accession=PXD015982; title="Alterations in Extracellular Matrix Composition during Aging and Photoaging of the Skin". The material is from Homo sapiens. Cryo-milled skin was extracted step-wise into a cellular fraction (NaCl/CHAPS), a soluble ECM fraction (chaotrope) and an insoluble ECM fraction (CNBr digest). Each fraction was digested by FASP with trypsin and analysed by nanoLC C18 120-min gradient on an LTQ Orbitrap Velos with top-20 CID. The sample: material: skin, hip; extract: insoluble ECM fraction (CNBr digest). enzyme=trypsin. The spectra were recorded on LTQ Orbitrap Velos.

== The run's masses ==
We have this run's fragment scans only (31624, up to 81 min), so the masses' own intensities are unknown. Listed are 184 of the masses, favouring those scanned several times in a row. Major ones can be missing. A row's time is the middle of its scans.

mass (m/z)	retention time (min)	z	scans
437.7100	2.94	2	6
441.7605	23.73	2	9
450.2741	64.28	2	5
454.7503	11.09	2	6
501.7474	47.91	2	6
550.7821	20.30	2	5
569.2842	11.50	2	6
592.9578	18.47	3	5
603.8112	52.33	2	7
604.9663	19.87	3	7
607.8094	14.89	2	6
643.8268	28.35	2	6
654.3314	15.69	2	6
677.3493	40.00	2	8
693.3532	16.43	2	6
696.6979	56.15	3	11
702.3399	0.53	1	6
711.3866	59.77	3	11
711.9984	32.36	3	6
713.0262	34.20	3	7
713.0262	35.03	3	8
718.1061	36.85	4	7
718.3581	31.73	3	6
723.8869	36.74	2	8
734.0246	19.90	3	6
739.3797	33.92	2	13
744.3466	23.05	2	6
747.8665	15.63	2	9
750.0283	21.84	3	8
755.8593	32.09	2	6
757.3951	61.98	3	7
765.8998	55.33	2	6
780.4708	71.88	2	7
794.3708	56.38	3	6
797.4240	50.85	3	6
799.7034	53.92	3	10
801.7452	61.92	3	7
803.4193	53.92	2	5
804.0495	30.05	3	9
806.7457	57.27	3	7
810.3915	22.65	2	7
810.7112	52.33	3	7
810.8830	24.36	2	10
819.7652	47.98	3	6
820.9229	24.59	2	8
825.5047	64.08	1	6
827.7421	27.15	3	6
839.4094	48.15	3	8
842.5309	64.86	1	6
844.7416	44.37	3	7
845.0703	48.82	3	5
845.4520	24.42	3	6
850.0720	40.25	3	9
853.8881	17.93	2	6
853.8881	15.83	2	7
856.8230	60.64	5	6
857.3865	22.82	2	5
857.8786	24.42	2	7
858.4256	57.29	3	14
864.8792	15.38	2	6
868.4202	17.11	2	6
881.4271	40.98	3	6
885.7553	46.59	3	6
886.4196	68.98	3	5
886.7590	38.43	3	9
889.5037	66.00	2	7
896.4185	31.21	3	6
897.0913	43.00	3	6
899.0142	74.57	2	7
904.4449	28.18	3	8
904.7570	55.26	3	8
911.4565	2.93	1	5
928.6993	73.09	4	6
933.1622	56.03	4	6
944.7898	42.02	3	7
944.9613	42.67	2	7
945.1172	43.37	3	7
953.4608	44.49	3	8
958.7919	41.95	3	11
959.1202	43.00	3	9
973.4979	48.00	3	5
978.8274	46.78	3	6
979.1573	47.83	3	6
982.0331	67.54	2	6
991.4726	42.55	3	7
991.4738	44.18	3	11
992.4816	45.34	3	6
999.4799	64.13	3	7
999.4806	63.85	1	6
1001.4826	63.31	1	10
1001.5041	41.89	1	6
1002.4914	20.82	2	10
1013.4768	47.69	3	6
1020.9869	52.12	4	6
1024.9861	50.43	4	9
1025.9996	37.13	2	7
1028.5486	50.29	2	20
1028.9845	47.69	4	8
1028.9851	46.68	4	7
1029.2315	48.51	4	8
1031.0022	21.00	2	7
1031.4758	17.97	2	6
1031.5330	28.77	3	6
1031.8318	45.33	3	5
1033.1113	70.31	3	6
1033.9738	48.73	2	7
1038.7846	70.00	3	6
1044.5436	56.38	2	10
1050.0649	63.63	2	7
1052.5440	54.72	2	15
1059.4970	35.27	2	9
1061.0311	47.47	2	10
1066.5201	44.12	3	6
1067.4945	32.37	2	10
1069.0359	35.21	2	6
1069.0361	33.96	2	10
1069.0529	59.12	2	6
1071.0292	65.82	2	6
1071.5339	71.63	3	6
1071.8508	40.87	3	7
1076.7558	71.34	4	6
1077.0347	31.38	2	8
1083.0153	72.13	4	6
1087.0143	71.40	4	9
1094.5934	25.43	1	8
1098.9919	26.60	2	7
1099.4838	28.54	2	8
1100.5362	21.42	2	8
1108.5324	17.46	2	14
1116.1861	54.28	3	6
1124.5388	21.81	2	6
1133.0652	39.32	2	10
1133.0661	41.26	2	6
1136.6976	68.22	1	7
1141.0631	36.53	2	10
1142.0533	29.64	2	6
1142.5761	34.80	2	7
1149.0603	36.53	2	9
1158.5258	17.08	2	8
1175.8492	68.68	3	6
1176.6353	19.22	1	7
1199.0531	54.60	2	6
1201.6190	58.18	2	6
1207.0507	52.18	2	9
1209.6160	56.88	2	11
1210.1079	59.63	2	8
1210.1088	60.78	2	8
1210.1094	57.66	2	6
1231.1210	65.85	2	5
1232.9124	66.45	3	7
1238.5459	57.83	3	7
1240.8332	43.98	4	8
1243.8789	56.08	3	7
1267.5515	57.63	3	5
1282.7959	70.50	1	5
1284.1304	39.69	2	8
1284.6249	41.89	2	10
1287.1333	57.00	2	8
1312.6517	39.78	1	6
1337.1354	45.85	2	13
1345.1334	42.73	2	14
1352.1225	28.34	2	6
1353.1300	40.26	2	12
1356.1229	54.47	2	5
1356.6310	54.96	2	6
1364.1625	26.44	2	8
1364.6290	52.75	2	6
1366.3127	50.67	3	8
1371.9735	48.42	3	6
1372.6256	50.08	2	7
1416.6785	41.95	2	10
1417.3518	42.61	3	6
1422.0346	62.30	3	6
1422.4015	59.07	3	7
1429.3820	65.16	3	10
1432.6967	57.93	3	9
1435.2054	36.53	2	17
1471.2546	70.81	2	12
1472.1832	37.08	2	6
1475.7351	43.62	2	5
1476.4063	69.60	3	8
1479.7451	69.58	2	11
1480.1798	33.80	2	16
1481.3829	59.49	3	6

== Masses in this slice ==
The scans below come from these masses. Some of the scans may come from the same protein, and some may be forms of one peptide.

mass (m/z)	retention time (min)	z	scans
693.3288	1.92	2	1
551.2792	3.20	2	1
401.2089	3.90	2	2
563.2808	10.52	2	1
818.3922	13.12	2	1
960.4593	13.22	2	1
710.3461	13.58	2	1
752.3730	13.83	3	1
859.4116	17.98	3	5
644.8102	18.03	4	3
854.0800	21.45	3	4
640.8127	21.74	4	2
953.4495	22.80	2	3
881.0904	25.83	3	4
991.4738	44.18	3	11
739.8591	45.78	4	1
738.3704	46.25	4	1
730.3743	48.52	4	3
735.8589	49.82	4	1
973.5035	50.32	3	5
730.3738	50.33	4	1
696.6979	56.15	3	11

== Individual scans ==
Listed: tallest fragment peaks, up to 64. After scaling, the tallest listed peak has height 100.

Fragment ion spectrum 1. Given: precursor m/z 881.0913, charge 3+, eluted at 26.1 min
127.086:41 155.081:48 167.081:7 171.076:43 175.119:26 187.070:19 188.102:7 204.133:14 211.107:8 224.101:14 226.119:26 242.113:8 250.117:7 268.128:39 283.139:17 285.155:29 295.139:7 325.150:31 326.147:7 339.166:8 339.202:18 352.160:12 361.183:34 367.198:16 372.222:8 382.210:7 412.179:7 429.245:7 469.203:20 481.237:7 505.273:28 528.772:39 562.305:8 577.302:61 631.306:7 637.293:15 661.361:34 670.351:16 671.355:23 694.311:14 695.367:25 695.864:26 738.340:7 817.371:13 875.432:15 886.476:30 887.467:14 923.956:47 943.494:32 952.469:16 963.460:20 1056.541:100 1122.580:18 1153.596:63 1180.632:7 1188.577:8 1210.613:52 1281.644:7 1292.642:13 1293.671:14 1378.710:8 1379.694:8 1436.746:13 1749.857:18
Fragment assignments: no assignments
Proposed peptides: no peptide assigned

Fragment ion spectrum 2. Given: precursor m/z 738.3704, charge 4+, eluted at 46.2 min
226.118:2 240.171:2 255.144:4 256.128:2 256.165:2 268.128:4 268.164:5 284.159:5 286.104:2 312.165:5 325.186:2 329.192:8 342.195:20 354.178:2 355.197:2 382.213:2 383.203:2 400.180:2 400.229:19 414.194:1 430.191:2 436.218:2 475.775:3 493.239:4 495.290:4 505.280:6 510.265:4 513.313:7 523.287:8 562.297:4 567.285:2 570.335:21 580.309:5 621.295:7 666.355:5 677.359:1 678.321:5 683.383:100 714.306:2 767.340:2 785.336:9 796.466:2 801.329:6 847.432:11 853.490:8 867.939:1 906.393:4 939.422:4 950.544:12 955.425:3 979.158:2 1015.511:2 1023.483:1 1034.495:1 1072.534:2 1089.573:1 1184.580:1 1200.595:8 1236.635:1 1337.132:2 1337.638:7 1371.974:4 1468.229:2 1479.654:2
Fragment assignments: no assignments
Proposed peptides: unknown

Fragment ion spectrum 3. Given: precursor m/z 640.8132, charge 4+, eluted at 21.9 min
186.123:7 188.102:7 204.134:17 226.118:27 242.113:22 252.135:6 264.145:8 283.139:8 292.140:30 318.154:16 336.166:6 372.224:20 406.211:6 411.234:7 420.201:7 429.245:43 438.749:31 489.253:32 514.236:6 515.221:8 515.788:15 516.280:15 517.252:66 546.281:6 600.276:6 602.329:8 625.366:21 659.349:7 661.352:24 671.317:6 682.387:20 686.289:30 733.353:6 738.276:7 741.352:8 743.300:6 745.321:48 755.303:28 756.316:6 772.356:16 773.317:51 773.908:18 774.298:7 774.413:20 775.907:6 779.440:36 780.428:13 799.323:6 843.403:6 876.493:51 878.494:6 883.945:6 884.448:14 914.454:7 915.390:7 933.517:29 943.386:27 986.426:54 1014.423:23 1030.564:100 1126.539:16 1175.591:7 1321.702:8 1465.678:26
Fragment assignments:
mz,ion
204.134,y2 +GK
372.224,y4 +PA
429.245,y5 +G
625.366,y7 +PV
682.387,y8 +G
779.440,y9 +P
876.493,y10 +P
438.749,y10^2+
933.517,y11 +G
1030.564,y12 +P
515.788,y12^2+
1321.702,y15 +PGH
661.352,y15^2+
773.908,y18^2+ +PGA
516.280,y18^3+
515.221,b5
686.289,b7 +NG
773.317,b8 +S
943.386,b10 +P(+15.99)G
1014.423,b11 +A
186.123,y2-H2O
755.303,b8-H2O
745.321,a8
915.390,a10
986.426,a11
226.118,internal-GAP
242.113,internal-P(+15.99)GA
252.135,internal-PGP
283.139,internal-GAPG
292.140,internal-PGH
406.211,internal-PGPPG
517.252,internal-PGAPGH
774.413,y18^2+ isotope
Proposed peptides:
#1 GDRGENGSP(+15.99)GAPGAPGHPGPPGPVGPAGK: moderate
Source protein: Collagen alpha-1(III) chain (COL3A1, P02461), if the peptide is right

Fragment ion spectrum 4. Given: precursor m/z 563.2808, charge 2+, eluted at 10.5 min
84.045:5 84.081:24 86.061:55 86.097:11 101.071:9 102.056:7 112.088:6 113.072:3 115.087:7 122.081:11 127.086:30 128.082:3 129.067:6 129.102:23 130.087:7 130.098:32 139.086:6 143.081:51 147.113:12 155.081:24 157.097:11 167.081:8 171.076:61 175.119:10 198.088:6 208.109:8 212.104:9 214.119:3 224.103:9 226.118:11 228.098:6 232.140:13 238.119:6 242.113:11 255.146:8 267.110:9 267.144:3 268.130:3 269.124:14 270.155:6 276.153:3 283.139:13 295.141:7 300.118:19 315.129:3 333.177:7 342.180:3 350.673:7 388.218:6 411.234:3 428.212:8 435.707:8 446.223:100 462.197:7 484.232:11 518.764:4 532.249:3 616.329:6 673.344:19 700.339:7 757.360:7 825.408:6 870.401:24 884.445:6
Fragment assignments:
mz,ion
147.113,y1 +K
276.153,y2 +E
333.177,y3 +G
446.223,y4 +P(+15.99)
616.329,y6 +GI
155.081,b2 +GP
226.118,b3 +A
283.139,b4 +G
129.102,y1-H2O
130.087,y1-NH3
428.212,y4-H2O
825.408,y8-H2O
208.109,b3-H2O
127.086,a2
255.146,a4
242.113,internal-AGP(+15.99)
300.118,internal-P(+15.99)GE
84.045,Imm-E-H2O
84.081,Imm-K-NH3
86.097,Imm-L/I
102.056,Imm-E
Proposed peptides:
#1 GPAGP(+15.99)NGIP(+15.99)GEK: weak
#2 GP(+15.99)AGPNGIP(+15.99)GEK: very weak
Source protein: Collagen alpha-1(III) chain (COL3A1, P02461), if the peptide is right

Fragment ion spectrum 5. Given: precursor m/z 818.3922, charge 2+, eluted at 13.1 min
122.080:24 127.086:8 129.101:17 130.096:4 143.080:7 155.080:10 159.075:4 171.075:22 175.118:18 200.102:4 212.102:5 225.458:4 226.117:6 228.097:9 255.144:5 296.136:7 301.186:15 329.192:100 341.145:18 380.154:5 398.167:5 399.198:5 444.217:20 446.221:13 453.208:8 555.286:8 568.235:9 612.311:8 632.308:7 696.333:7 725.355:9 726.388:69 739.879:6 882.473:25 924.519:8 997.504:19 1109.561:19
Fragment assignments:
mz,ion
175.118,y1 +R
329.192,y3 +GP
444.217,y4 +D
726.388,y7 +PGK
882.473,y9 +GV
997.504,y10 +D
725.355,y16^2+
341.145,b4
398.167,b5 +G
568.235,b7 +P(+15.99)G
255.144,y2-NH3
555.286,y5-NH3
612.311,y6-NH3
380.154,b5-H2O
159.075,a2
127.086,internal-PG-CO
143.080,internal-GP(+15.99)-CO
155.080,internal-PG
171.075,internal-GP(+15.99)
212.102,internal-PGG
228.097,internal-GGP(+15.99)
453.208,internal-PGGP(+15.99)GA
Proposed peptides:
#1 GEPGGP(+15.99)GADGVPGKDGPR: moderate
Source protein: Collagen alpha-1(III) chain (COL3A1, P02461), if the peptide is right

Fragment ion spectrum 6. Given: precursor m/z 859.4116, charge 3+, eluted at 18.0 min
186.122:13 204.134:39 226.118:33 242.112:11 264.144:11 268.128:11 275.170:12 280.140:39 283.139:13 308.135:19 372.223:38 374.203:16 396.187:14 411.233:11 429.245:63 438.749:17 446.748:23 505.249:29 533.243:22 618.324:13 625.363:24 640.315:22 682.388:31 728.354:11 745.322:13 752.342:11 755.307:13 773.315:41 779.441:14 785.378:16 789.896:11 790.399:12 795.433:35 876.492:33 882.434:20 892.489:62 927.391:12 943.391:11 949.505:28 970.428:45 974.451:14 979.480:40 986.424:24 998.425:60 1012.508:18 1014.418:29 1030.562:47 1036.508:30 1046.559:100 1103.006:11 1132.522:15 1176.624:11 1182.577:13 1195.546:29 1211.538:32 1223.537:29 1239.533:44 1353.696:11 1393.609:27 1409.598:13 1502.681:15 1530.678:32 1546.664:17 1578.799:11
Fragment assignments:
mz,ion
204.134,y2 +GK
275.170,y3 +A
372.223,y4 +P
429.245,y5 +G
625.363,y7 +PV
682.388,y8 +G
795.433,y9 +P(+15.99)
892.489,y10 +P
446.748,y10^2+
949.505,y11 +G
1046.559,y12 +P
1353.696,y15 +P(+15.99)GH
1578.799,y18 +PGA
789.896,y18^2+
773.315,b8
927.391,b10 +PG
998.425,b11 +A
1223.537,b14 +PGA
1393.609,b16 +P(+15.99)G
1530.678,b17 +H
1103.006,b25^2+
186.122,y2-H2O
755.307,b8-H2O
745.322,a8
970.428,a11
1195.546,a14
226.118,internal-PGA
242.112,internal-GSP
268.128,internal-GPP(+15.99)
283.139,internal-GAPG
308.135,internal-P(+15.99)GH
396.187,internal-PGAP(+15.99)G
533.243,internal-PGAP(+15.99)GH
790.399,y18^2+ isotope
Proposed peptides:
#1 GDRGENGSPGAPGAP(+15.99)GHPGPP(+15.99)GPVGPAGK: weak
#2 GDRGENGSPGAP(+15.99)GAPGHPGPP(+15.99)GPVGPAGK: very weak
Source protein: Collagen alpha-1(III) chain (COL3A1, P02461), if the peptide is right

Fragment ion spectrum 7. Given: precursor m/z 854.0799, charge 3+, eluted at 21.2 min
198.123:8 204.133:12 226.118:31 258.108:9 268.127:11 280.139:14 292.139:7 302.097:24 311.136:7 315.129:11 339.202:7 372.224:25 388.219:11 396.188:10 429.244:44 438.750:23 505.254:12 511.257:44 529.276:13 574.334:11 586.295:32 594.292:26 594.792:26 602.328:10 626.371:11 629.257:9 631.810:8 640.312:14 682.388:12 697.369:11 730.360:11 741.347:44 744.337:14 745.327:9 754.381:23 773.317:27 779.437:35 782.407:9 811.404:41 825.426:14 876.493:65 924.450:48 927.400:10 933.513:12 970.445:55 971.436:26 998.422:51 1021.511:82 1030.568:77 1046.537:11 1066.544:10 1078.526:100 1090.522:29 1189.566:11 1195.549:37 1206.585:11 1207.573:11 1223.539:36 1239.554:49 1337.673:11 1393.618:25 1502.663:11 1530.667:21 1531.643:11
Fragment assignments:
mz,ion
204.133,y2 +GK
372.224,y4 +PA
429.244,y5 +G
682.388,y8 +GPV
779.437,y9 +P
876.493,y10 +P
438.750,y10^2+
933.513,y11 +G
1030.568,y12 +P
629.257,b6
773.317,b8 +GS
927.400,b10 +PG
998.422,b11 +A
1223.539,b14 +PGA
1393.618,b16 +P(+15.99)G
1530.667,b17 +H
1207.573,b28^2+
745.327,a8
1195.549,a14
1502.663,a17
226.118,internal-PGA
292.139,internal-GHP
396.188,internal-PGAP(+15.99)G
Proposed peptides:
#1 GDRGENGSPGAPGAP(+15.99)GHPGPPGPVGPAGK: moderate
#2 GDRGENGSPGAP(+15.99)GAPGHPGPPGPVGPAGK: very weak
Source protein: Collagen alpha-1(III) chain (COL3A1, P02461), if the peptide is right

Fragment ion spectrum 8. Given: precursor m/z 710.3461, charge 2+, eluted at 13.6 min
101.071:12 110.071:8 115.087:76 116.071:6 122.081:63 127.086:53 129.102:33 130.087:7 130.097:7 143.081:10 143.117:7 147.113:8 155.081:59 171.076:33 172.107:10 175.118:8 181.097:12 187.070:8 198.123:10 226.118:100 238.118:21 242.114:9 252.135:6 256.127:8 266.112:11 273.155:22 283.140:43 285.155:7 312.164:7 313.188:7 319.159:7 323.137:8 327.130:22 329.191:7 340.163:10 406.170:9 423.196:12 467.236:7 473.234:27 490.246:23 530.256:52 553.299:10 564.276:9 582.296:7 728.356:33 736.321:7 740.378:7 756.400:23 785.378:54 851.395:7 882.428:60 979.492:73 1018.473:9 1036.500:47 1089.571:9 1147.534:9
Fragment assignments:
mz,ion
147.113,y1 +K
319.159,y3 +GD
473.234,y5 +PG
530.256,y6 +G
728.356,y8 +PT
785.378,y9 +G
882.428,y10 +P
979.492,y11 +P
490.246,y11^2+
1036.500,y12 +G
256.127,b3 +TGP
129.102,y1-H2O
130.087,y1-NH3
1147.534,y13-NH3
238.118,b3-H2O
423.196,b5-H2O
252.135,internal-GPP
283.140,internal-GPQ
327.130,internal-PGGD
340.163,internal-GPQG
101.071,Imm-Q
Proposed peptides:
#1 TGPQGPPGPTGPGGDK: very strong
Source protein: Collagen alpha-1(III) chain (COL3A1, P02461)

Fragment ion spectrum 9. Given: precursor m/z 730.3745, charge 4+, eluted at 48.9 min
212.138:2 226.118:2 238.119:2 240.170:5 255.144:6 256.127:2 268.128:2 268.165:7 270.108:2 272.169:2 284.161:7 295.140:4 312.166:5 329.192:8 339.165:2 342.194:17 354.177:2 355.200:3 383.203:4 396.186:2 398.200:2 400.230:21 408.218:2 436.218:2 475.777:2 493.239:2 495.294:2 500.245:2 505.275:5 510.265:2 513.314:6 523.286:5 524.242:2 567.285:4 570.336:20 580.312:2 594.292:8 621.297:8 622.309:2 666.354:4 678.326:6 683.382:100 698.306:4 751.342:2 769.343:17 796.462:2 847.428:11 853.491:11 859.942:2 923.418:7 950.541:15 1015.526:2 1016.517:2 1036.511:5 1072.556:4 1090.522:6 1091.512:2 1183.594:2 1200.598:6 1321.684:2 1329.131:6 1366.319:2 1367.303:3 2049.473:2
Fragment assignments:
mz,ion
272.169,y2 +PR
329.192,y3 +G
400.230,y4 +A
513.314,y5 +I
570.336,y6 +G
683.382,y7 +P(+15.99)
342.194,y7^2+
796.462,y8 +L
853.491,y9 +G
950.541,y10 +P
475.777,y10^2+
1321.684,y15
859.942,y19^2+
256.127,b3 +GPT
523.286,b6 +GPI
580.312,b7 +G
847.428,b10 +PP(+15.99)G
1015.526,b12 +PA
1200.598,b14 +GQ
255.144,y2-NH3
312.166,y3-NH3
383.203,y4-NH3
666.354,y7-NH3
238.119,b3-H2O
295.140,b4-H2O
505.275,b6-H2O
495.294,a6
226.118,internal-QP
268.128,internal-GPP(+15.99)
268.165,internal-GPI
270.108,internal-PGD
284.161,internal-GLP(+15.99)
339.165,internal-P(+15.99)GPA
354.177,internal-PAGQ
396.186,internal-P(+15.99)GPAG
398.200,internal-PGDK
436.218,internal-PP(+15.99)GPA
493.239,internal-PP(+15.99)GPAG
524.242,internal-P(+15.99)GPAGQ
Proposed peptides:
#1 GPTGPIGPP(+15.99)GPAGQPGDKGEGGAPGLP(+15.99)GIAGPR: moderate
Source protein: Collagen alpha-1(III) chain (COL3A1, P02461), if the peptide is right

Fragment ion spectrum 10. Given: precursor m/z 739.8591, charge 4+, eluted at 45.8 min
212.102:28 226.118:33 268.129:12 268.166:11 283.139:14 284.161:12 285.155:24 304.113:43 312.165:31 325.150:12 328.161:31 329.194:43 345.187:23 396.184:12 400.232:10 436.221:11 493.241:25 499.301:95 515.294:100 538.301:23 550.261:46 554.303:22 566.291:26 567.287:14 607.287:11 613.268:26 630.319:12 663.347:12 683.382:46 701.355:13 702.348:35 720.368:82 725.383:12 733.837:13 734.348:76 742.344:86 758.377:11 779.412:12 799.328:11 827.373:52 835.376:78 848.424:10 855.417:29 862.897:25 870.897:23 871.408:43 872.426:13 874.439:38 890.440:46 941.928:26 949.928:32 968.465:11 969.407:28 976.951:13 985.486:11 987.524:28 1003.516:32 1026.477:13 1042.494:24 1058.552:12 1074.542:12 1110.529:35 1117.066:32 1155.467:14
Fragment assignments:
mz,ion
329.194,y3 +PGR
499.301,y5 +GL
701.355,y7 +SD
758.377,y8 +G
436.221,y9^2+ +P(+15.99)
985.486,y10 +N
493.241,y10^2+
1042.494,y11 +G
734.348,y15^2+
827.373,y17^2+ +GE
862.897,y18^2+ +A
941.928,y20^2+ +GT
268.129,b3 +GPP(+15.99)
325.150,b4 +G
550.261,b6 +PQ
607.287,b7 +G
720.368,b8 +L
890.440,b10 +P(+15.99)G
1003.516,b11 +L
1074.542,b12 +A
312.165,y3-NH3
968.465,y21-H2O^2+
1110.529,y24-NH3^2+
702.348,b8-H2O
872.426,b10-H2O
226.118,internal-PQ
268.166,internal-GLP
283.139,internal-GPQ
284.161,internal-GLP(+15.99)
396.184,internal-P(+15.99)GPQ
566.291,internal-P(+15.99)GPQGL
Proposed peptides:
#1 GPP(+15.99)GPQGLP(+15.99)GLAGTAGEPGRDGNP(+15.99)GSDGLPGR: very weak
#2 GPP(+15.99)GPQGLPGLAGTAGEP(+15.99)GRDGNP(+15.99)GSDGLPGR: very weak
#3 GPP(+15.99)GPQGLP(+15.99)GLAGTAGEP(+15.99)GRDGNPGSDGLPGR: very weak
Source protein: Collagen alpha-1(III) chain (COL3A1, P02461), if the peptide is right

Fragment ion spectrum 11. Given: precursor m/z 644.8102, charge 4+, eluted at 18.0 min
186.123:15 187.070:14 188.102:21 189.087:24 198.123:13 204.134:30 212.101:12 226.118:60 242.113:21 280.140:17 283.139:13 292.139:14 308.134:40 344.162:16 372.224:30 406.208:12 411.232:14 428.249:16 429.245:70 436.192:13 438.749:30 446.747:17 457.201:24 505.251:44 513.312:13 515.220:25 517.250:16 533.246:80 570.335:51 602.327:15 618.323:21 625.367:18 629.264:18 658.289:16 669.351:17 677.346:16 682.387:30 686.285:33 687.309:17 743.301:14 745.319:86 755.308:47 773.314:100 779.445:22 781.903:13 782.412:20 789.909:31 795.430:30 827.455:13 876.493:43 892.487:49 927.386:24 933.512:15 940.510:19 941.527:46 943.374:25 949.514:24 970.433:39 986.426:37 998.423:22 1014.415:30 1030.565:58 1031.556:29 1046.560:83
Fragment assignments:
mz,ion
204.134,y2 +GK
372.224,y4 +PA
429.245,y5 +G
625.367,y7 +PV
682.387,y8 +G
779.445,y9 +P
876.493,y10 +P
438.749,y10^2+
933.512,y11 +G
1046.560,y12 +P(+15.99)
669.351,y15^2+ +PGH
789.909,y18^2+ +P(+15.99)GA
515.220,b5
629.264,b6 +N
686.285,b7 +G
773.314,b8 +S
927.386,b10 +PG
998.423,b11 +A
186.123,y2-H2O
755.308,b8-H2O
658.289,a7
745.319,a8
970.433,a11
226.118,internal-PGA
242.113,internal-GSP
283.139,internal-GAPG
292.139,internal-PGH
308.134,internal-GHP(+15.99)
533.246,internal-P(+15.99)GAPGH
Proposed peptides:
#1 GDRGENGSPGAP(+15.99)GAPGHP(+15.99)GPPGPVGPAGK: very weak
#2 GDRGENGSPGAP(+15.99)GAP(+15.99)GHPGPPGPVGPAGK: very weak
#3 GDRGENGSPGAP(+15.99)GAPGHPGPP(+15.99)GPVGPAGK: very weak
#4 GDRGENGSPGAPGAP(+15.99)GHP(+15.99)GPPGPVGPAGK: very weak
Source protein: Collagen alpha-1(III) chain (COL3A1, P02461), if the peptide is right

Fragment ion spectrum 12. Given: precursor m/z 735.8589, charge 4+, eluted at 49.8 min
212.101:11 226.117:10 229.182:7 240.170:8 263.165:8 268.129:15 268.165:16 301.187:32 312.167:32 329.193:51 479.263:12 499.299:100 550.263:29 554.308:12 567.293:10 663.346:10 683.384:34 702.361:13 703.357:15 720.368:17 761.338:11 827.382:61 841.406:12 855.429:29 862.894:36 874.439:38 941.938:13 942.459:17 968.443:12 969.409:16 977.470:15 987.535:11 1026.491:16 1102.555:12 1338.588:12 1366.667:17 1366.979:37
Fragment assignments:
mz,ion
329.193,y3 +PGR
499.299,y5 +GL
855.429,y9
1026.491,y11 +GN
827.382,y17^2+
862.894,y18^2+ +A
941.938,y20^2+ +GT
977.470,y21^2+ +A
268.129,b3 +GPP(+15.99)
550.263,b6 +GPQ
720.368,b8 +GL
874.439,b10 +PG
987.535,b11 +L
312.167,y3-NH3
968.443,y21-H2O^2+
702.361,b8-H2O
226.117,internal-PQ
268.165,internal-GLP
Proposed peptides:
#1 GPP(+15.99)GPQGLPGLAGTAGEP(+15.99)GRDGNPGSDGLPGR: very weak
Source protein: Collagen alpha-1(III) chain (COL3A1, P02461), if the peptide is right

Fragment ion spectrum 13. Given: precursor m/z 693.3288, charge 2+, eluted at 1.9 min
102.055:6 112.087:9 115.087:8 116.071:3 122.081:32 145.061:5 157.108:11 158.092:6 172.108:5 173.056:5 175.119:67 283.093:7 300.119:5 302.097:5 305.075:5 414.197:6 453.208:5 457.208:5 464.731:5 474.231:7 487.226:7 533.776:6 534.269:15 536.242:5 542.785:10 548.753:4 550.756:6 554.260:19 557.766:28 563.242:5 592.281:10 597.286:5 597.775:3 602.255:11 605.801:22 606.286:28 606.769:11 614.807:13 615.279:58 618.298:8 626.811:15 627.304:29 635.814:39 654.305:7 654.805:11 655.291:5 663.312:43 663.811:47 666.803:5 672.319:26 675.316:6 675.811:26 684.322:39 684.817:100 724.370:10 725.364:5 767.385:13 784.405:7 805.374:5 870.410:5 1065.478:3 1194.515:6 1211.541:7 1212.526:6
Fragment assignments:
mz,ion
175.119,y1 +R
474.231,y4 +P(+15.99)GE
784.405,y7 +PGR
542.785,y10^2+ +SGR
635.814,y12^2+ +GE
173.056,b2 +DG
302.097,b3 +E
602.255,b6 +SGR
1211.541,b12
157.108,y1-H2O
158.092,y1-NH3
457.208,y4-NH3
767.385,y7-NH3
533.776,y10-H2O^2+
534.269,y10-NH3^2+
626.811,y12-H2O^2+
627.304,y12-NH3^2+
1065.478,b11-NH3
1194.515,b12-NH3
145.061,a2
684.322,prec-H2O^2+
684.817,prec-NH3^2+
300.119,internal-P(+15.99)GE
102.055,Imm-E
112.087,Imm-R-NH3
Proposed peptides:
#1 DGESGRPGRP(+15.99)GER: moderate
Source protein: Collagen alpha-1(III) chain (COL3A1, P02461), if the peptide is right

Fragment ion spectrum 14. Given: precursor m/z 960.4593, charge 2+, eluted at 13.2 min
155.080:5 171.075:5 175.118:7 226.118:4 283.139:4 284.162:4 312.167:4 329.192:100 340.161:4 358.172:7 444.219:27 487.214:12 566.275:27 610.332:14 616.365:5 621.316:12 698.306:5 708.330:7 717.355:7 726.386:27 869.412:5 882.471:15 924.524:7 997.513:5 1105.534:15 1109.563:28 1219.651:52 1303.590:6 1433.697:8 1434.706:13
Fragment assignments:
mz,ion
175.118,y1 +R
329.192,y3 +GP
444.219,y4 +D
726.386,y7 +PGK
882.471,y9 +GV
997.513,y10 +D
1433.697,y16
717.355,y16^2+
358.172,b4
487.214,b5 +E
698.306,b8 +PGG
312.167,y3-NH3
283.139,b3-H2O
340.161,b4-H2O
155.080,internal-PG
226.118,internal-PGA
1434.706,y16 isotope
Proposed peptides:
#1 GDKGEPGGPGADGVPGKDGPR: strong
Source protein: Collagen alpha-1(III) chain (COL3A1, P02461)

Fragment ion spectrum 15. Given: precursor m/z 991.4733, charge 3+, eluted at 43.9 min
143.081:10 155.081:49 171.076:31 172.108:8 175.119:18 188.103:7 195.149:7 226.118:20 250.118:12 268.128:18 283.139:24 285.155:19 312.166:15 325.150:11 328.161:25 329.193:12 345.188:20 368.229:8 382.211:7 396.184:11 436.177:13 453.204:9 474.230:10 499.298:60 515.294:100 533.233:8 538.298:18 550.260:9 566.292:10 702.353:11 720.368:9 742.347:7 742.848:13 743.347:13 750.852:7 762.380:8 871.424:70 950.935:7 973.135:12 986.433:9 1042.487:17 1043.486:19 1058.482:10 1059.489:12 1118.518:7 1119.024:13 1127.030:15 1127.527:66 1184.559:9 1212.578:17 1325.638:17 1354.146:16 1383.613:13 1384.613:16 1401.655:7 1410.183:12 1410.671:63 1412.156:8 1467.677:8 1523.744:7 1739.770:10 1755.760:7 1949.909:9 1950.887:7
Fragment assignments:
mz,ion
175.119,y1 +R
345.188,y3 +P(+15.99)G
515.294,y5 +GL
871.424,y9
1042.487,y11 +GN
742.347,y15^2+
1127.030,y24^2+
155.081,b2 +GP
268.128,b3 +P(+15.99)
325.150,b4 +G
550.260,b6 +PQ
720.368,b8 +GL
328.161,y3-NH3
1118.518,y24-NH3^2+
250.118,b3-H2O
533.233,b6-NH3
702.353,b8-H2O
283.139,internal-GPQ
396.184,internal-P(+15.99)GPQ
566.292,internal-P(+15.99)GPQGL
1043.486,y11 isotope
1119.024,y24-NH3^2+ isotope
Proposed peptides:
#1 GPP(+15.99)GPQGLP(+15.99)GLAGTAGEP(+15.99)GRDGNPGSDGLP(+15.99)GR: very weak
#2 GPP(+15.99)GPQGLP(+15.99)GLAGTAGEP(+15.99)GRDGNP(+15.99)GSDGLPGR: very weak
#3 GP(+15.99)PGPQGLP(+15.99)GLAGTAGEP(+15.99)GRDGNPGSDGLP(+15.99)GR: very weak
Source protein: Collagen alpha-1(III) chain (COL3A1, P02461), if the peptide is right

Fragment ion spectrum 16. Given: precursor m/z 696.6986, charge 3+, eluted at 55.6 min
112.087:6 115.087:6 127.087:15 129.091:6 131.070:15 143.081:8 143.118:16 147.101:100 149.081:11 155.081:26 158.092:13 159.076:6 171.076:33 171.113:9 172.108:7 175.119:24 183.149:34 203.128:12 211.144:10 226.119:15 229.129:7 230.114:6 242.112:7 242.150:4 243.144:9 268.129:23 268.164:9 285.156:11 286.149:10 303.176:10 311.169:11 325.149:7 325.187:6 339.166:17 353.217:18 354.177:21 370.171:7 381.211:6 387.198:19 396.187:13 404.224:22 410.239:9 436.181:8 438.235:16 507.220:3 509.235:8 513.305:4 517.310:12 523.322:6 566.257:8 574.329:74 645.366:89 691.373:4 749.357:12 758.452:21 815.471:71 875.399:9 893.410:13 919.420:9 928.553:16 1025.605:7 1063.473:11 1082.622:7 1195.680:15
Fragment assignments:
mz,ion
175.119,y1 +R
303.176,y3 +GA
404.224,y4 +T
517.310,y5 +I
574.329,y6 +G
645.366,y7 +A
758.452,y8 +I
815.471,y9 +G
928.553,y10 +L
1025.605,y11 +P
513.305,y11^2+
1082.622,y12 +G
1195.680,y13 +P(+15.99)
242.112,b3 +GSP
370.171,b5 +GA
893.410,b11
1063.473,b13 +P(+15.99)G
158.092,y1-NH3
229.129,y2-NH3
286.149,y3-NH3
387.198,y4-NH3
875.399,b11-H2O
127.087,internal-PG-CO
143.081,internal-P(+15.99)G-CO
143.118,internal-LG-CO
155.081,internal-PG
159.076,internal-TG
171.076,internal-P(+15.99)G
171.113,internal-LG
183.149,internal-PL-CO
211.144,internal-PL
226.119,internal-PGA
230.114,internal-TGA
242.150,internal-GIA
268.129,internal-GPP(+15.99)
268.164,internal-GPL
325.149,internal-GPP(+15.99)G
325.187,internal-GPLG
339.166,internal-PP(+15.99)GA
354.177,internal-PGAQ
381.211,internal-P(+15.99)GPL
396.187,internal-QGPP(+15.99)
438.235,internal-P(+15.99)GPLG
509.235,internal-PP(+15.99)GAP(+15.99)G
112.087,Imm-R-NH3
Proposed peptides:
#1 GSPGAQGPP(+15.99)GAP(+15.99)GPLGIAGITGAR: moderate
Source protein: Collagen alpha-1(III) chain (COL3A1, P02461), if the peptide is right

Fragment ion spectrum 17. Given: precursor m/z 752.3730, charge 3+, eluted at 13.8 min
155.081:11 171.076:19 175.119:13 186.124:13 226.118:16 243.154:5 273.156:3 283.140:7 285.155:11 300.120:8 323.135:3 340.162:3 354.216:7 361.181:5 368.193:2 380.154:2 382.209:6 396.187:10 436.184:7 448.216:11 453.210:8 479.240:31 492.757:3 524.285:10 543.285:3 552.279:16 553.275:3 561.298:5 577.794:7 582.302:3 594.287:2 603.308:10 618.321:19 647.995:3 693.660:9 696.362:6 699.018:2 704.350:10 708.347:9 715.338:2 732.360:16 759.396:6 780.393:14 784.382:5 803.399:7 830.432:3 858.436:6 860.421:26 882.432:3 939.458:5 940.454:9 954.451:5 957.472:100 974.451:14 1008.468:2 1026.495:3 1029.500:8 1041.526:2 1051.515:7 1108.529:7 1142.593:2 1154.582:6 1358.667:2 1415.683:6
Fragment assignments: no assignments
Proposed peptides: no peptide assigned

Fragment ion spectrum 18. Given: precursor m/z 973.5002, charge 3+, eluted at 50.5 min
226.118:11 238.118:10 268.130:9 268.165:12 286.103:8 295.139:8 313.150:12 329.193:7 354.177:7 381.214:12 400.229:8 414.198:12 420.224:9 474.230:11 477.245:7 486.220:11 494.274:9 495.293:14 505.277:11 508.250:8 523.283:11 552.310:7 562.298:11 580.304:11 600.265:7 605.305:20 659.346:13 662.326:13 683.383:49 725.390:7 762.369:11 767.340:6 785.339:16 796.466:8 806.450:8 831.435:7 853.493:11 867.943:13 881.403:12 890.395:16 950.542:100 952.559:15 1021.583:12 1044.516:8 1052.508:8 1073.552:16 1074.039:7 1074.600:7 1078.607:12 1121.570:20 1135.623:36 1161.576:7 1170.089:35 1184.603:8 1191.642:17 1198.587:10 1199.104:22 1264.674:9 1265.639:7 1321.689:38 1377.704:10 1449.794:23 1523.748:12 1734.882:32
Fragment assignments:
mz,ion
329.193,y3 +GPR
400.229,y4 +A
683.383,y7 +P(+15.99)GI
796.466,y8 +L
853.493,y9 +G
950.542,y10 +P
1021.583,y11 +A
1078.607,y12 +G
1135.623,y13 +G
1264.674,y14 +E
1321.689,y15 +G
1449.794,y16 +K
725.390,y16^2+
1734.882,y19 +P(+15.99)GD
867.943,y19^2+
1044.516,y23^2+
1121.570,y25^2+ +PG
1170.089,y26^2+ +P
1198.587,y27^2+ +G
313.150,b4
523.283,b6 +PI
580.304,b7 +G
831.435,b10 +PPG
1184.603,b14
1161.576,y26-NH3^2+
238.118,b3-H2O
295.139,b4-H2O
505.277,b6-H2O
562.298,b7-H2O
659.346,b8-H2O
495.293,a6
552.310,a7
226.118,internal-GPA
268.165,internal-GPI
286.103,internal-P(+15.99)GD
354.177,internal-PAGQ
381.214,internal-PGLP(+15.99)
414.198,internal-P(+15.99)GDK
420.224,internal-PPGPA
477.245,internal-PPGPAG
508.250,internal-PGPAGQ
600.265,internal-P(+15.99)GDKGE
Proposed peptides:
#1 GPTGPIGPPGPAGQP(+15.99)GDKGEGGAPGLP(+15.99)GIAGPR: moderate
Source protein: Collagen alpha-1(III) chain (COL3A1, P02461), if the peptide is right

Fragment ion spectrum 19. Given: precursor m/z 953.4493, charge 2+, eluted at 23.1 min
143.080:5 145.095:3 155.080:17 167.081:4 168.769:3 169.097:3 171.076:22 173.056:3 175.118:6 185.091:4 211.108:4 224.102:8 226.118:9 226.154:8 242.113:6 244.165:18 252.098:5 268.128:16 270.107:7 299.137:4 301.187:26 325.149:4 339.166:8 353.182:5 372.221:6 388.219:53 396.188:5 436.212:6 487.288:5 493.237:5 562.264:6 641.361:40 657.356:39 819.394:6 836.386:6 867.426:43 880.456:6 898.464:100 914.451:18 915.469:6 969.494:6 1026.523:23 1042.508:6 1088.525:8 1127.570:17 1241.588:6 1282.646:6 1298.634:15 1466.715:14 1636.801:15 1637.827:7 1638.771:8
Fragment assignments:
mz,ion
244.165,y2 +PK
301.187,y3 +G
388.219,y4 +S
487.288,y5 +V
657.356,y7 +P(+15.99)G
898.464,y10 +PGS
969.494,y11 +A
1026.523,y12 +G
1127.570,y13 +T
1298.634,y15 +GN
1466.715,y17 +PA
1636.801,y19 +P(+15.99)G
867.426,y20^2+ +P
173.056,b2 +DG
270.107,b3 +P
226.154,y2-H2O
880.456,y10-H2O
252.098,b3-H2O
242.113,a3
143.080,internal-P(+15.99)G-CO
155.080,internal-GP
169.097,internal-PA
171.076,internal-P(+15.99)G
211.108,internal-PP(+15.99)
226.118,internal-GPA
268.128,internal-GPP(+15.99)
325.149,internal-GPP(+15.99)G
339.166,internal-P(+15.99)GPA
396.188,internal-P(+15.99)GPAG
493.237,internal-PP(+15.99)GPAG
Proposed peptides:
#1 DGPP(+15.99)GPAGNTGAPGSP(+15.99)GVSGPK: very weak
#2 DGPP(+15.99)GPAGNTGAP(+15.99)GSPGVSGPK: very weak
Source protein: Collagen alpha-1(III) chain (COL3A1, P02461), if the peptide is right

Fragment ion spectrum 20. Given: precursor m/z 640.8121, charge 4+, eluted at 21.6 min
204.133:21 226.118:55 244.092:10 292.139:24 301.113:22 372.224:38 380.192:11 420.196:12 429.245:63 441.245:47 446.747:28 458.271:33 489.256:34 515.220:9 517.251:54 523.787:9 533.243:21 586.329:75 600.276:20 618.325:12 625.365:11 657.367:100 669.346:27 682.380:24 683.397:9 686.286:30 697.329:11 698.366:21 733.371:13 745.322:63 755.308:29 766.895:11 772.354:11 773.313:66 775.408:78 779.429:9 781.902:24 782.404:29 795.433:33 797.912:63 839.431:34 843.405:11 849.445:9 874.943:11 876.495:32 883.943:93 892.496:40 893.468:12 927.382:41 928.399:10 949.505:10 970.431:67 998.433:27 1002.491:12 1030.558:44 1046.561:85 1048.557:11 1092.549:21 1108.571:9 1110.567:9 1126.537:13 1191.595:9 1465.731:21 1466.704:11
Fragment assignments:
mz,ion
204.133,y2 +GK
372.224,y4 +PA
429.245,y5 +G
625.365,y7 +PV
682.380,y8 +G
795.433,y9 +P(+15.99)
892.496,y10 +P
446.747,y10^2+
949.505,y11 +G
1046.561,y12 +P
523.787,y12^2+
669.346,y15^2+ +PGH
1465.731,y17 +GA
733.371,y17^2+
489.256,y17^3+
781.902,y18^2+ +P
515.220,b5
686.286,b7 +NG
773.313,b8 +S
927.382,b10 +PG
998.433,b11 +A
755.308,b8-H2O
745.322,a8
970.431,a11
226.118,internal-PGA
292.139,internal-PGH
301.113,internal-GEN
380.192,internal-PGAPG
517.251,internal-PGAPGH
782.404,y18^2+ isotope
Proposed peptides:
#1 GDRGENGSPGAPGAPGHPGPP(+15.99)GPVGPAGK: moderate
Source protein: Collagen alpha-1(III) chain (COL3A1, P02461), if the peptide is right

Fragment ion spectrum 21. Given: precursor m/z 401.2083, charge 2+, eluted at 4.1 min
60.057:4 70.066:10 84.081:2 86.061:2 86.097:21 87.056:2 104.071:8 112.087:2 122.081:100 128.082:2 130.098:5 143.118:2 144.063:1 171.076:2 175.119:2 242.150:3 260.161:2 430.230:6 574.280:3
Fragment assignments:
mz,ion
260.161,y2 +P(+15.99)K
430.230,y4 +P(+15.99)G
574.280,y6 +GS
242.150,y2-H2O
87.056,a2
70.066,Imm-P
84.081,Imm-K-NH3
86.097,Imm-L/I
Proposed peptides:
#1 GGLGSP(+15.99)GP(+15.99)K: weak
Source protein: Collagen alpha-1(III) chain (COL3A1, P02461), if the peptide is right

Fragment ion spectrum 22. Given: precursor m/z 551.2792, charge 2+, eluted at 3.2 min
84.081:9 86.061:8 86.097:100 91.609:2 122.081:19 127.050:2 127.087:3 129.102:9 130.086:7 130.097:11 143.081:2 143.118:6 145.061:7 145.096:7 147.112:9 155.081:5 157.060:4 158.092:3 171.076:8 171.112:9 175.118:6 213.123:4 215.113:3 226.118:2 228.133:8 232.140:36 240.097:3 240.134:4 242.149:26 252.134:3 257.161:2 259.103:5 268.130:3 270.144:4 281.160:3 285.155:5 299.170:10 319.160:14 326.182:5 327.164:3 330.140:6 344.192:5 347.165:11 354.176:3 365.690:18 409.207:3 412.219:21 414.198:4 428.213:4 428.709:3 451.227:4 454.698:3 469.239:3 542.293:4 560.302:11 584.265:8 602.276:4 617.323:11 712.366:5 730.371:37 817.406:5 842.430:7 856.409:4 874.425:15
Fragment assignments:
mz,ion
147.112,y1 +K
319.160,y3 +GD
560.302,y5 +P(+15.99)K
617.323,y6 +G
730.371,y7 +P(+15.99)
365.690,y7^2+
817.406,y8 +S
409.207,y8^2+
874.425,y9 +G
228.133,b3 +GGL
285.155,b4 +G
129.102,y1-H2O
130.086,y1-NH3
542.293,y5-H2O
712.366,y7-H2O
856.409,y9-H2O
428.709,y9-H2O^2+
354.176,b5-H2O
257.161,a4
127.050,internal-GS-H2O
143.081,internal-P(+15.99)G-CO
143.118,internal-GL-CO
145.061,internal-GS
171.076,internal-P(+15.99)G
171.112,internal-GL
242.149,internal-P(+15.99)K
299.170,internal-GP(+15.99)K
412.219,internal-P(+15.99)GP(+15.99)K
414.198,internal-P(+15.99)KGD
469.239,internal-P(+15.99)GP(+15.99)KG
584.265,internal-P(+15.99)GP(+15.99)KGD
84.081,Imm-K-NH3
86.097,Imm-L/I
Proposed peptides:
#1 GGLGSP(+15.99)GP(+15.99)KGDK: moderate
Source protein: Collagen alpha-1(III) chain (COL3A1, P02461), if the peptide is right

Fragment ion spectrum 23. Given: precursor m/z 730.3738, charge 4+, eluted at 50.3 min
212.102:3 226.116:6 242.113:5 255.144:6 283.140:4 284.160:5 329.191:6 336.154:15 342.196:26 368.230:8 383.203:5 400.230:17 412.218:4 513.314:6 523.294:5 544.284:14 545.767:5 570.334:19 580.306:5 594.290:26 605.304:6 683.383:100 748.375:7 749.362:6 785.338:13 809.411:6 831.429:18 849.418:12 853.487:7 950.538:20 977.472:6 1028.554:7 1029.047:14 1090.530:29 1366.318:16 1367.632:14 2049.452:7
Fragment assignments:
mz,ion
329.191,y3 +GPR
400.230,y4 +A
513.314,y5 +I
570.334,y6 +G
683.383,y7 +P(+15.99)
342.196,y7^2+
853.487,y9 +GL
950.538,y10 +P
523.294,b6
580.306,b7 +G
831.429,b10 +PPG
255.144,y2-NH3
383.203,y4-NH3
226.116,internal-GPA
242.113,internal-QP(+15.99)
283.140,internal-GPAG
284.160,internal-GLP(+15.99)
412.218,internal-P(+15.99)GIAG
Proposed peptides:
#1 GPTGPIGPPGPAGQP(+15.99)GDKGEGGAPGLP(+15.99)GIAGPR: very weak
#2 GPTGPIGPP(+15.99)GPAGQPGDKGEGGAPGLP(+15.99)GIAGPR: very weak
Source protein: Collagen alpha-1(III) chain (COL3A1, P02461), if the peptide is right

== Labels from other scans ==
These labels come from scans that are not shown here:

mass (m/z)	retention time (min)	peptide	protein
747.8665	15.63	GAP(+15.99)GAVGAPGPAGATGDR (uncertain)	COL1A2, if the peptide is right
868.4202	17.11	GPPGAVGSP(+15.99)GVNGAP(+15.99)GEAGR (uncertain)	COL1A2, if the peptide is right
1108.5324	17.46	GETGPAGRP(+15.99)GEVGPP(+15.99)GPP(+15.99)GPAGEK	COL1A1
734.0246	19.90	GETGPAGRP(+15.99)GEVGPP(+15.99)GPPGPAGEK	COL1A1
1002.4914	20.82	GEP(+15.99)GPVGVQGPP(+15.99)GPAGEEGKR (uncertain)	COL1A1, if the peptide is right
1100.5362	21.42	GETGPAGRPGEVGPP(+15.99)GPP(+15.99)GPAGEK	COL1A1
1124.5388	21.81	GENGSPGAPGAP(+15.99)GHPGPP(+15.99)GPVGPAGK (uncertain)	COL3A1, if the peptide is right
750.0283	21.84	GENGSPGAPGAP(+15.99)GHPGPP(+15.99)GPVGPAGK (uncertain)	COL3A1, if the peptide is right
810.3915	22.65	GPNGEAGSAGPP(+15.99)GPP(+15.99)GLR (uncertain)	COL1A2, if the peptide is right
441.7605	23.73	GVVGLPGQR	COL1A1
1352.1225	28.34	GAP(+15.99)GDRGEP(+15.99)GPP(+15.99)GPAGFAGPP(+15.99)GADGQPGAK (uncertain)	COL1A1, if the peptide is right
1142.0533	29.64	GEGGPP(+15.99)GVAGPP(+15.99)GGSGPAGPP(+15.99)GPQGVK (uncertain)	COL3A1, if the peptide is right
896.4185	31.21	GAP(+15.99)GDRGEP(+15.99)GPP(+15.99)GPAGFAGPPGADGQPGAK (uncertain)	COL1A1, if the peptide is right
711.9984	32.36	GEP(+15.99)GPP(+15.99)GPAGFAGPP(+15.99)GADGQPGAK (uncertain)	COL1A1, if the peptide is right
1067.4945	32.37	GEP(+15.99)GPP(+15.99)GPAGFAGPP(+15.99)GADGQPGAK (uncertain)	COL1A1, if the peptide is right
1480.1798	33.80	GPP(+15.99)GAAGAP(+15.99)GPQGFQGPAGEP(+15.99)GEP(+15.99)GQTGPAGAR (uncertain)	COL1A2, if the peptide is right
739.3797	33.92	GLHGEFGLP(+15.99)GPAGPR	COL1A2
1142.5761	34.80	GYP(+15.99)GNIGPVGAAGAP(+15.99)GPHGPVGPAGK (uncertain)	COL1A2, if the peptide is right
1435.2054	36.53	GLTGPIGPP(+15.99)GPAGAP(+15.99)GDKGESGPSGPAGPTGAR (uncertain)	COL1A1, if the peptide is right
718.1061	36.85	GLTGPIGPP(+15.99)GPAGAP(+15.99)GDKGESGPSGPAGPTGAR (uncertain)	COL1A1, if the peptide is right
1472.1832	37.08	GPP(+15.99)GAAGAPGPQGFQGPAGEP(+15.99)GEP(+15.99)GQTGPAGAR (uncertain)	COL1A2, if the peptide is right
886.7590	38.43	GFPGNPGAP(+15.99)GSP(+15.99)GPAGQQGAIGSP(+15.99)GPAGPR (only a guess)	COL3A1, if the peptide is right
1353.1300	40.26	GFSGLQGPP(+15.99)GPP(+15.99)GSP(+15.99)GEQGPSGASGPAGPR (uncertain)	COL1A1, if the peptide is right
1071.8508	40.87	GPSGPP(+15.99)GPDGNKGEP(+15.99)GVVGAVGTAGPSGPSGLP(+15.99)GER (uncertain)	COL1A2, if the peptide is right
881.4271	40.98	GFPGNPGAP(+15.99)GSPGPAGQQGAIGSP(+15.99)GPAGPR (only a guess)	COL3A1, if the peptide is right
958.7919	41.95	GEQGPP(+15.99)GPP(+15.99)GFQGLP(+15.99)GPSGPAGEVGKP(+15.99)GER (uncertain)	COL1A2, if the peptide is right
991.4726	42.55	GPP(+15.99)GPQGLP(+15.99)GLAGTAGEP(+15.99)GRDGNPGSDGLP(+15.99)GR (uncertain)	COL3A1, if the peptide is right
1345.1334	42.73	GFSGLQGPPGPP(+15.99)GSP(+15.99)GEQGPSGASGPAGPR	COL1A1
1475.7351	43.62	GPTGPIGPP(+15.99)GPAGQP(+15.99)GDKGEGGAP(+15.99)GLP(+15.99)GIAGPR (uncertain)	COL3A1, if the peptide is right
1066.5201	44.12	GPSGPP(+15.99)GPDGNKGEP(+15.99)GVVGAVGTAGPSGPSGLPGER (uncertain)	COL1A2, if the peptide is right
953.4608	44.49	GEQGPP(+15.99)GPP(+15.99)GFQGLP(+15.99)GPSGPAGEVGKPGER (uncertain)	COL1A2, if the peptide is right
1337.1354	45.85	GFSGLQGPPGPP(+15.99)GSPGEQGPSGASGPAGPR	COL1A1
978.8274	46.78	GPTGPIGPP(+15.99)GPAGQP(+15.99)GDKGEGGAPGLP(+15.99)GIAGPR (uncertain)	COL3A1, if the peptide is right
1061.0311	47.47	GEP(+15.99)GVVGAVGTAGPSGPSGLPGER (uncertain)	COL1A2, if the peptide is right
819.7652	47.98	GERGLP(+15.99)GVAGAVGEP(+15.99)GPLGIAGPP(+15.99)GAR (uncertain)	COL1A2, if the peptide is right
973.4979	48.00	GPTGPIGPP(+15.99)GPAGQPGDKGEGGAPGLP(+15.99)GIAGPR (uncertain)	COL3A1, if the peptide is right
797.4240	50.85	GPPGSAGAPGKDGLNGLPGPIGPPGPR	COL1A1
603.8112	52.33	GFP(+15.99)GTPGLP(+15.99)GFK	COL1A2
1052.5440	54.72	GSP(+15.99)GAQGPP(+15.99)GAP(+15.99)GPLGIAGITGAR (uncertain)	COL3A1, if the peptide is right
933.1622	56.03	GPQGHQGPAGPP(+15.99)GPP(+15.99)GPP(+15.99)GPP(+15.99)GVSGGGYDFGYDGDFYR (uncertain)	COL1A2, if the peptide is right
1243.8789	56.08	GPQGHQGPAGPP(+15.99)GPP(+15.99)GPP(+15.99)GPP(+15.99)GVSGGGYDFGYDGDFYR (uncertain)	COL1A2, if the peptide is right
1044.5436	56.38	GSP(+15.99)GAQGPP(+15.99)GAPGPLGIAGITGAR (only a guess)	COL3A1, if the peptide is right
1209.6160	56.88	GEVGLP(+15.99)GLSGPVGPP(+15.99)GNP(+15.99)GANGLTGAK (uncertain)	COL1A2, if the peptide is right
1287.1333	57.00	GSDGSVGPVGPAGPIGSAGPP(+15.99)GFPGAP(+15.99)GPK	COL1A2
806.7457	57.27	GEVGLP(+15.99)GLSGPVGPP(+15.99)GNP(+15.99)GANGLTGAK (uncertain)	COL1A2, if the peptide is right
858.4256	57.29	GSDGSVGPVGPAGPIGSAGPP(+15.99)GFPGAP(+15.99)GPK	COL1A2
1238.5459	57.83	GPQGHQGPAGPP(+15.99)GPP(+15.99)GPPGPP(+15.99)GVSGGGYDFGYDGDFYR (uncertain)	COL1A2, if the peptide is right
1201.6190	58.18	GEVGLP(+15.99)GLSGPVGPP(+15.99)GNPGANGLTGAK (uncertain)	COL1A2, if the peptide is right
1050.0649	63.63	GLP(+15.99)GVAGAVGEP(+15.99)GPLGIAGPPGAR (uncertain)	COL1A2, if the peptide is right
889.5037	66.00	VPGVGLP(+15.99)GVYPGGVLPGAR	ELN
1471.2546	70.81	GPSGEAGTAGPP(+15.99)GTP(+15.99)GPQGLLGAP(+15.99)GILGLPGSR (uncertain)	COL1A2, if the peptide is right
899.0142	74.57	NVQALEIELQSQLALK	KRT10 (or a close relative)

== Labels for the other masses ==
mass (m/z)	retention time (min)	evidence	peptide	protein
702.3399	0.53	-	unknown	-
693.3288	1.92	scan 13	DGESGRPGRP(+15.99)GER (uncertain)	COL3A1, if the peptide is right
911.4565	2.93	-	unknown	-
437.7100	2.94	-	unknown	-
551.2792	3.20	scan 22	GGLGSP(+15.99)GP(+15.99)KGDK (uncertain)	COL3A1, if the peptide is right
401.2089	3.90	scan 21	GGLGSP(+15.99)GP(+15.99)K (only a guess)	COL3A1, if the peptide is right
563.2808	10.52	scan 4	GPAGP(+15.99)NGIP(+15.99)GEK (only a guess)	COL3A1, if the peptide is right
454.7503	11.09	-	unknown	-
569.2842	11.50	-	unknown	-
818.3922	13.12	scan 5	GEPGGP(+15.99)GADGVPGKDGPR (uncertain)	COL3A1, if the peptide is right
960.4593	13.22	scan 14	GDKGEPGGPGADGVPGKDGPR	COL3A1
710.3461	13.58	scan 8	TGPQGPPGPTGPGGDK	COL3A1
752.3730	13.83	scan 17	unknown	-
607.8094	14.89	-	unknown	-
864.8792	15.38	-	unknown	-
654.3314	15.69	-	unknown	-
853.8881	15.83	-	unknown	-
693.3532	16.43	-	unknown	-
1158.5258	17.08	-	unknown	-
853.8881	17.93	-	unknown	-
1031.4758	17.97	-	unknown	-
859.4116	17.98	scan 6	GDRGENGSPGAPGAP(+15.99)GHPGPP(+15.99)GPVGPAGK (only a guess)	COL3A1, if the peptide is right
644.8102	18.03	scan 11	GDRGENGSPGAP(+15.99)GAPGHP(+15.99)GPPGPVGPAGK (only a guess)	COL3A1, if the peptide is right
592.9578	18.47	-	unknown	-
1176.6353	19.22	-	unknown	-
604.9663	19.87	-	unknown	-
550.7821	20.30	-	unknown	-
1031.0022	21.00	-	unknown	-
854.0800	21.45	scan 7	GDRGENGSPGAPGAP(+15.99)GHPGPPGPVGPAGK (uncertain)	COL3A1, if the peptide is right
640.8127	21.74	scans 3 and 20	GDRGENGSPGAPGAPGHPGPP(+15.99)GPVGPAGK (uncertain)	COL3A1, if the peptide is right
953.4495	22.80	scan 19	DGPP(+15.99)GPAGNTGAPGSP(+15.99)GVSGPK (only a guess)	COL3A1, if the peptide is right
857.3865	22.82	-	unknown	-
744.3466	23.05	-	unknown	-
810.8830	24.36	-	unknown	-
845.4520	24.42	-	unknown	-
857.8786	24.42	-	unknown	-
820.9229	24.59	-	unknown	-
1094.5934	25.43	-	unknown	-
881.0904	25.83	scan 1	unknown	-
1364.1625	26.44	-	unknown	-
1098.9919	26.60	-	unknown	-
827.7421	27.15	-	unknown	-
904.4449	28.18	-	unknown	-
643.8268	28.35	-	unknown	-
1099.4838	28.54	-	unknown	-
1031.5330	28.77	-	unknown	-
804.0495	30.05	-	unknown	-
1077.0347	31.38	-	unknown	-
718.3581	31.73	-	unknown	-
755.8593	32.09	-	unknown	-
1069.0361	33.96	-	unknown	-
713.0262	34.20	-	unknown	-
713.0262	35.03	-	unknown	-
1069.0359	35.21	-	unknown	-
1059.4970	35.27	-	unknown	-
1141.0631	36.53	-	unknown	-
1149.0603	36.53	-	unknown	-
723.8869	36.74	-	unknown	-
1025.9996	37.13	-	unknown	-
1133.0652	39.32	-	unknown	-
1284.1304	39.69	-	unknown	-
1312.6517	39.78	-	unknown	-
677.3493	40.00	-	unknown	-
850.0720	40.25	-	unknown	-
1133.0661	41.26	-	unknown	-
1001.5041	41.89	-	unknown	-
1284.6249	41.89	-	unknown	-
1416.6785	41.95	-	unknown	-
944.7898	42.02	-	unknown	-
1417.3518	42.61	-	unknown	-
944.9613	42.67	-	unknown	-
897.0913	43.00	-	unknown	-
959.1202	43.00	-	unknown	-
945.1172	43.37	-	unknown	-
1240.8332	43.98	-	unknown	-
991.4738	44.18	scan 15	GPP(+15.99)GPQGLP(+15.99)GLAGTAGEP(+15.99)GRDGNPGSDGLP(+15.99)GR (only a guess)	COL3A1, if the peptide is right
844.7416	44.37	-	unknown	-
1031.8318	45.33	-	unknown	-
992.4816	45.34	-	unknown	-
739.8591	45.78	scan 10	GPP(+15.99)GPQGLP(+15.99)GLAGTAGEPGRDGNP(+15.99)GSDGLPGR (only a guess)	COL3A1, if the peptide is right
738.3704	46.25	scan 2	unknown	-
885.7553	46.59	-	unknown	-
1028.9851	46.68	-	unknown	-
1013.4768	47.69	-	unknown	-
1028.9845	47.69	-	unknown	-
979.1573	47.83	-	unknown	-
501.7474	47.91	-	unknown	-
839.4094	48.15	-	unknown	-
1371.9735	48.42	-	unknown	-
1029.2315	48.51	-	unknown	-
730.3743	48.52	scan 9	GPTGPIGPP(+15.99)GPAGQPGDKGEGGAPGLP(+15.99)GIAGPR (uncertain)	COL3A1, if the peptide is right
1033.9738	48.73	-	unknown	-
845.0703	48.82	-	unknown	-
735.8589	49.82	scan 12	GPP(+15.99)GPQGLPGLAGTAGEP(+15.99)GRDGNPGSDGLPGR (only a guess)	COL3A1, if the peptide is right
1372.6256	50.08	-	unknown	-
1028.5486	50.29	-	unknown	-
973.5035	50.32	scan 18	GPTGPIGPPGPAGQP(+15.99)GDKGEGGAPGLP(+15.99)GIAGPR (uncertain)	COL3A1, if the peptide is right
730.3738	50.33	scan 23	GPTGPIGPPGPAGQP(+15.99)GDKGEGGAPGLP(+15.99)GIAGPR (only a guess)	COL3A1, if the peptide is right
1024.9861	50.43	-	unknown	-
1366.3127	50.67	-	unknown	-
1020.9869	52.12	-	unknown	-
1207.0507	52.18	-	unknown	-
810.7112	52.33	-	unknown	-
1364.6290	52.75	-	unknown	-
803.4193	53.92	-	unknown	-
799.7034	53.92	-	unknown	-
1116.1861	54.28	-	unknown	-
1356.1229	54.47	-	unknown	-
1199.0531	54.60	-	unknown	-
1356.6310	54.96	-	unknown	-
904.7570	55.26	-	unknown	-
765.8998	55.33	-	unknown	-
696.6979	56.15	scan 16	GSPGAQGPP(+15.99)GAP(+15.99)GPLGIAGITGAR (uncertain)	COL3A1, if the peptide is right
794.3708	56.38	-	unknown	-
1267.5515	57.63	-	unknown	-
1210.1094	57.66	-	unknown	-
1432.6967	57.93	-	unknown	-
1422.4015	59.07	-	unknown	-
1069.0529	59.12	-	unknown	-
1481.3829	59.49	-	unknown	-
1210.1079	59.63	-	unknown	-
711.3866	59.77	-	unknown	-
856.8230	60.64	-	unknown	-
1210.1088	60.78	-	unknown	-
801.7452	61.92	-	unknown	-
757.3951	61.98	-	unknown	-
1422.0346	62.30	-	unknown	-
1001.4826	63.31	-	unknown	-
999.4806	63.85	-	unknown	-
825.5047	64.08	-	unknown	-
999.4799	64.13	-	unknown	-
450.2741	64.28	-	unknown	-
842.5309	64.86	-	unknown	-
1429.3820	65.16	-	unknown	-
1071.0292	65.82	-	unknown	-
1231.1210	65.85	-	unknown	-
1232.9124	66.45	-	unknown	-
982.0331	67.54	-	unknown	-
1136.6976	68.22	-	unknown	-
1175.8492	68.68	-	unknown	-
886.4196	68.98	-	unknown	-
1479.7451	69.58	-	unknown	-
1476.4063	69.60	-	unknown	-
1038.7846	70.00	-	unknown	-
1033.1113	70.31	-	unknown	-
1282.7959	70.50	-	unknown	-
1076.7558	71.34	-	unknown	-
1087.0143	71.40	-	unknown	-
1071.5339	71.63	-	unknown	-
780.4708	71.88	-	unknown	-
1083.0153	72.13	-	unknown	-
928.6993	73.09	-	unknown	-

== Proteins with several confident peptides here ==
- Scans 8 and 14: 2 peptides of Collagen alpha-1(III) chain (COL3A1, P02461). These scans cover residues 614-629 and 741-761 of its 1466 residues. Scans 3, 4, 5, 6, 7, 9, 10, 11, 12, 13, 15, 16, 18, 19, 20, 21, 22 and 23 may belong here too.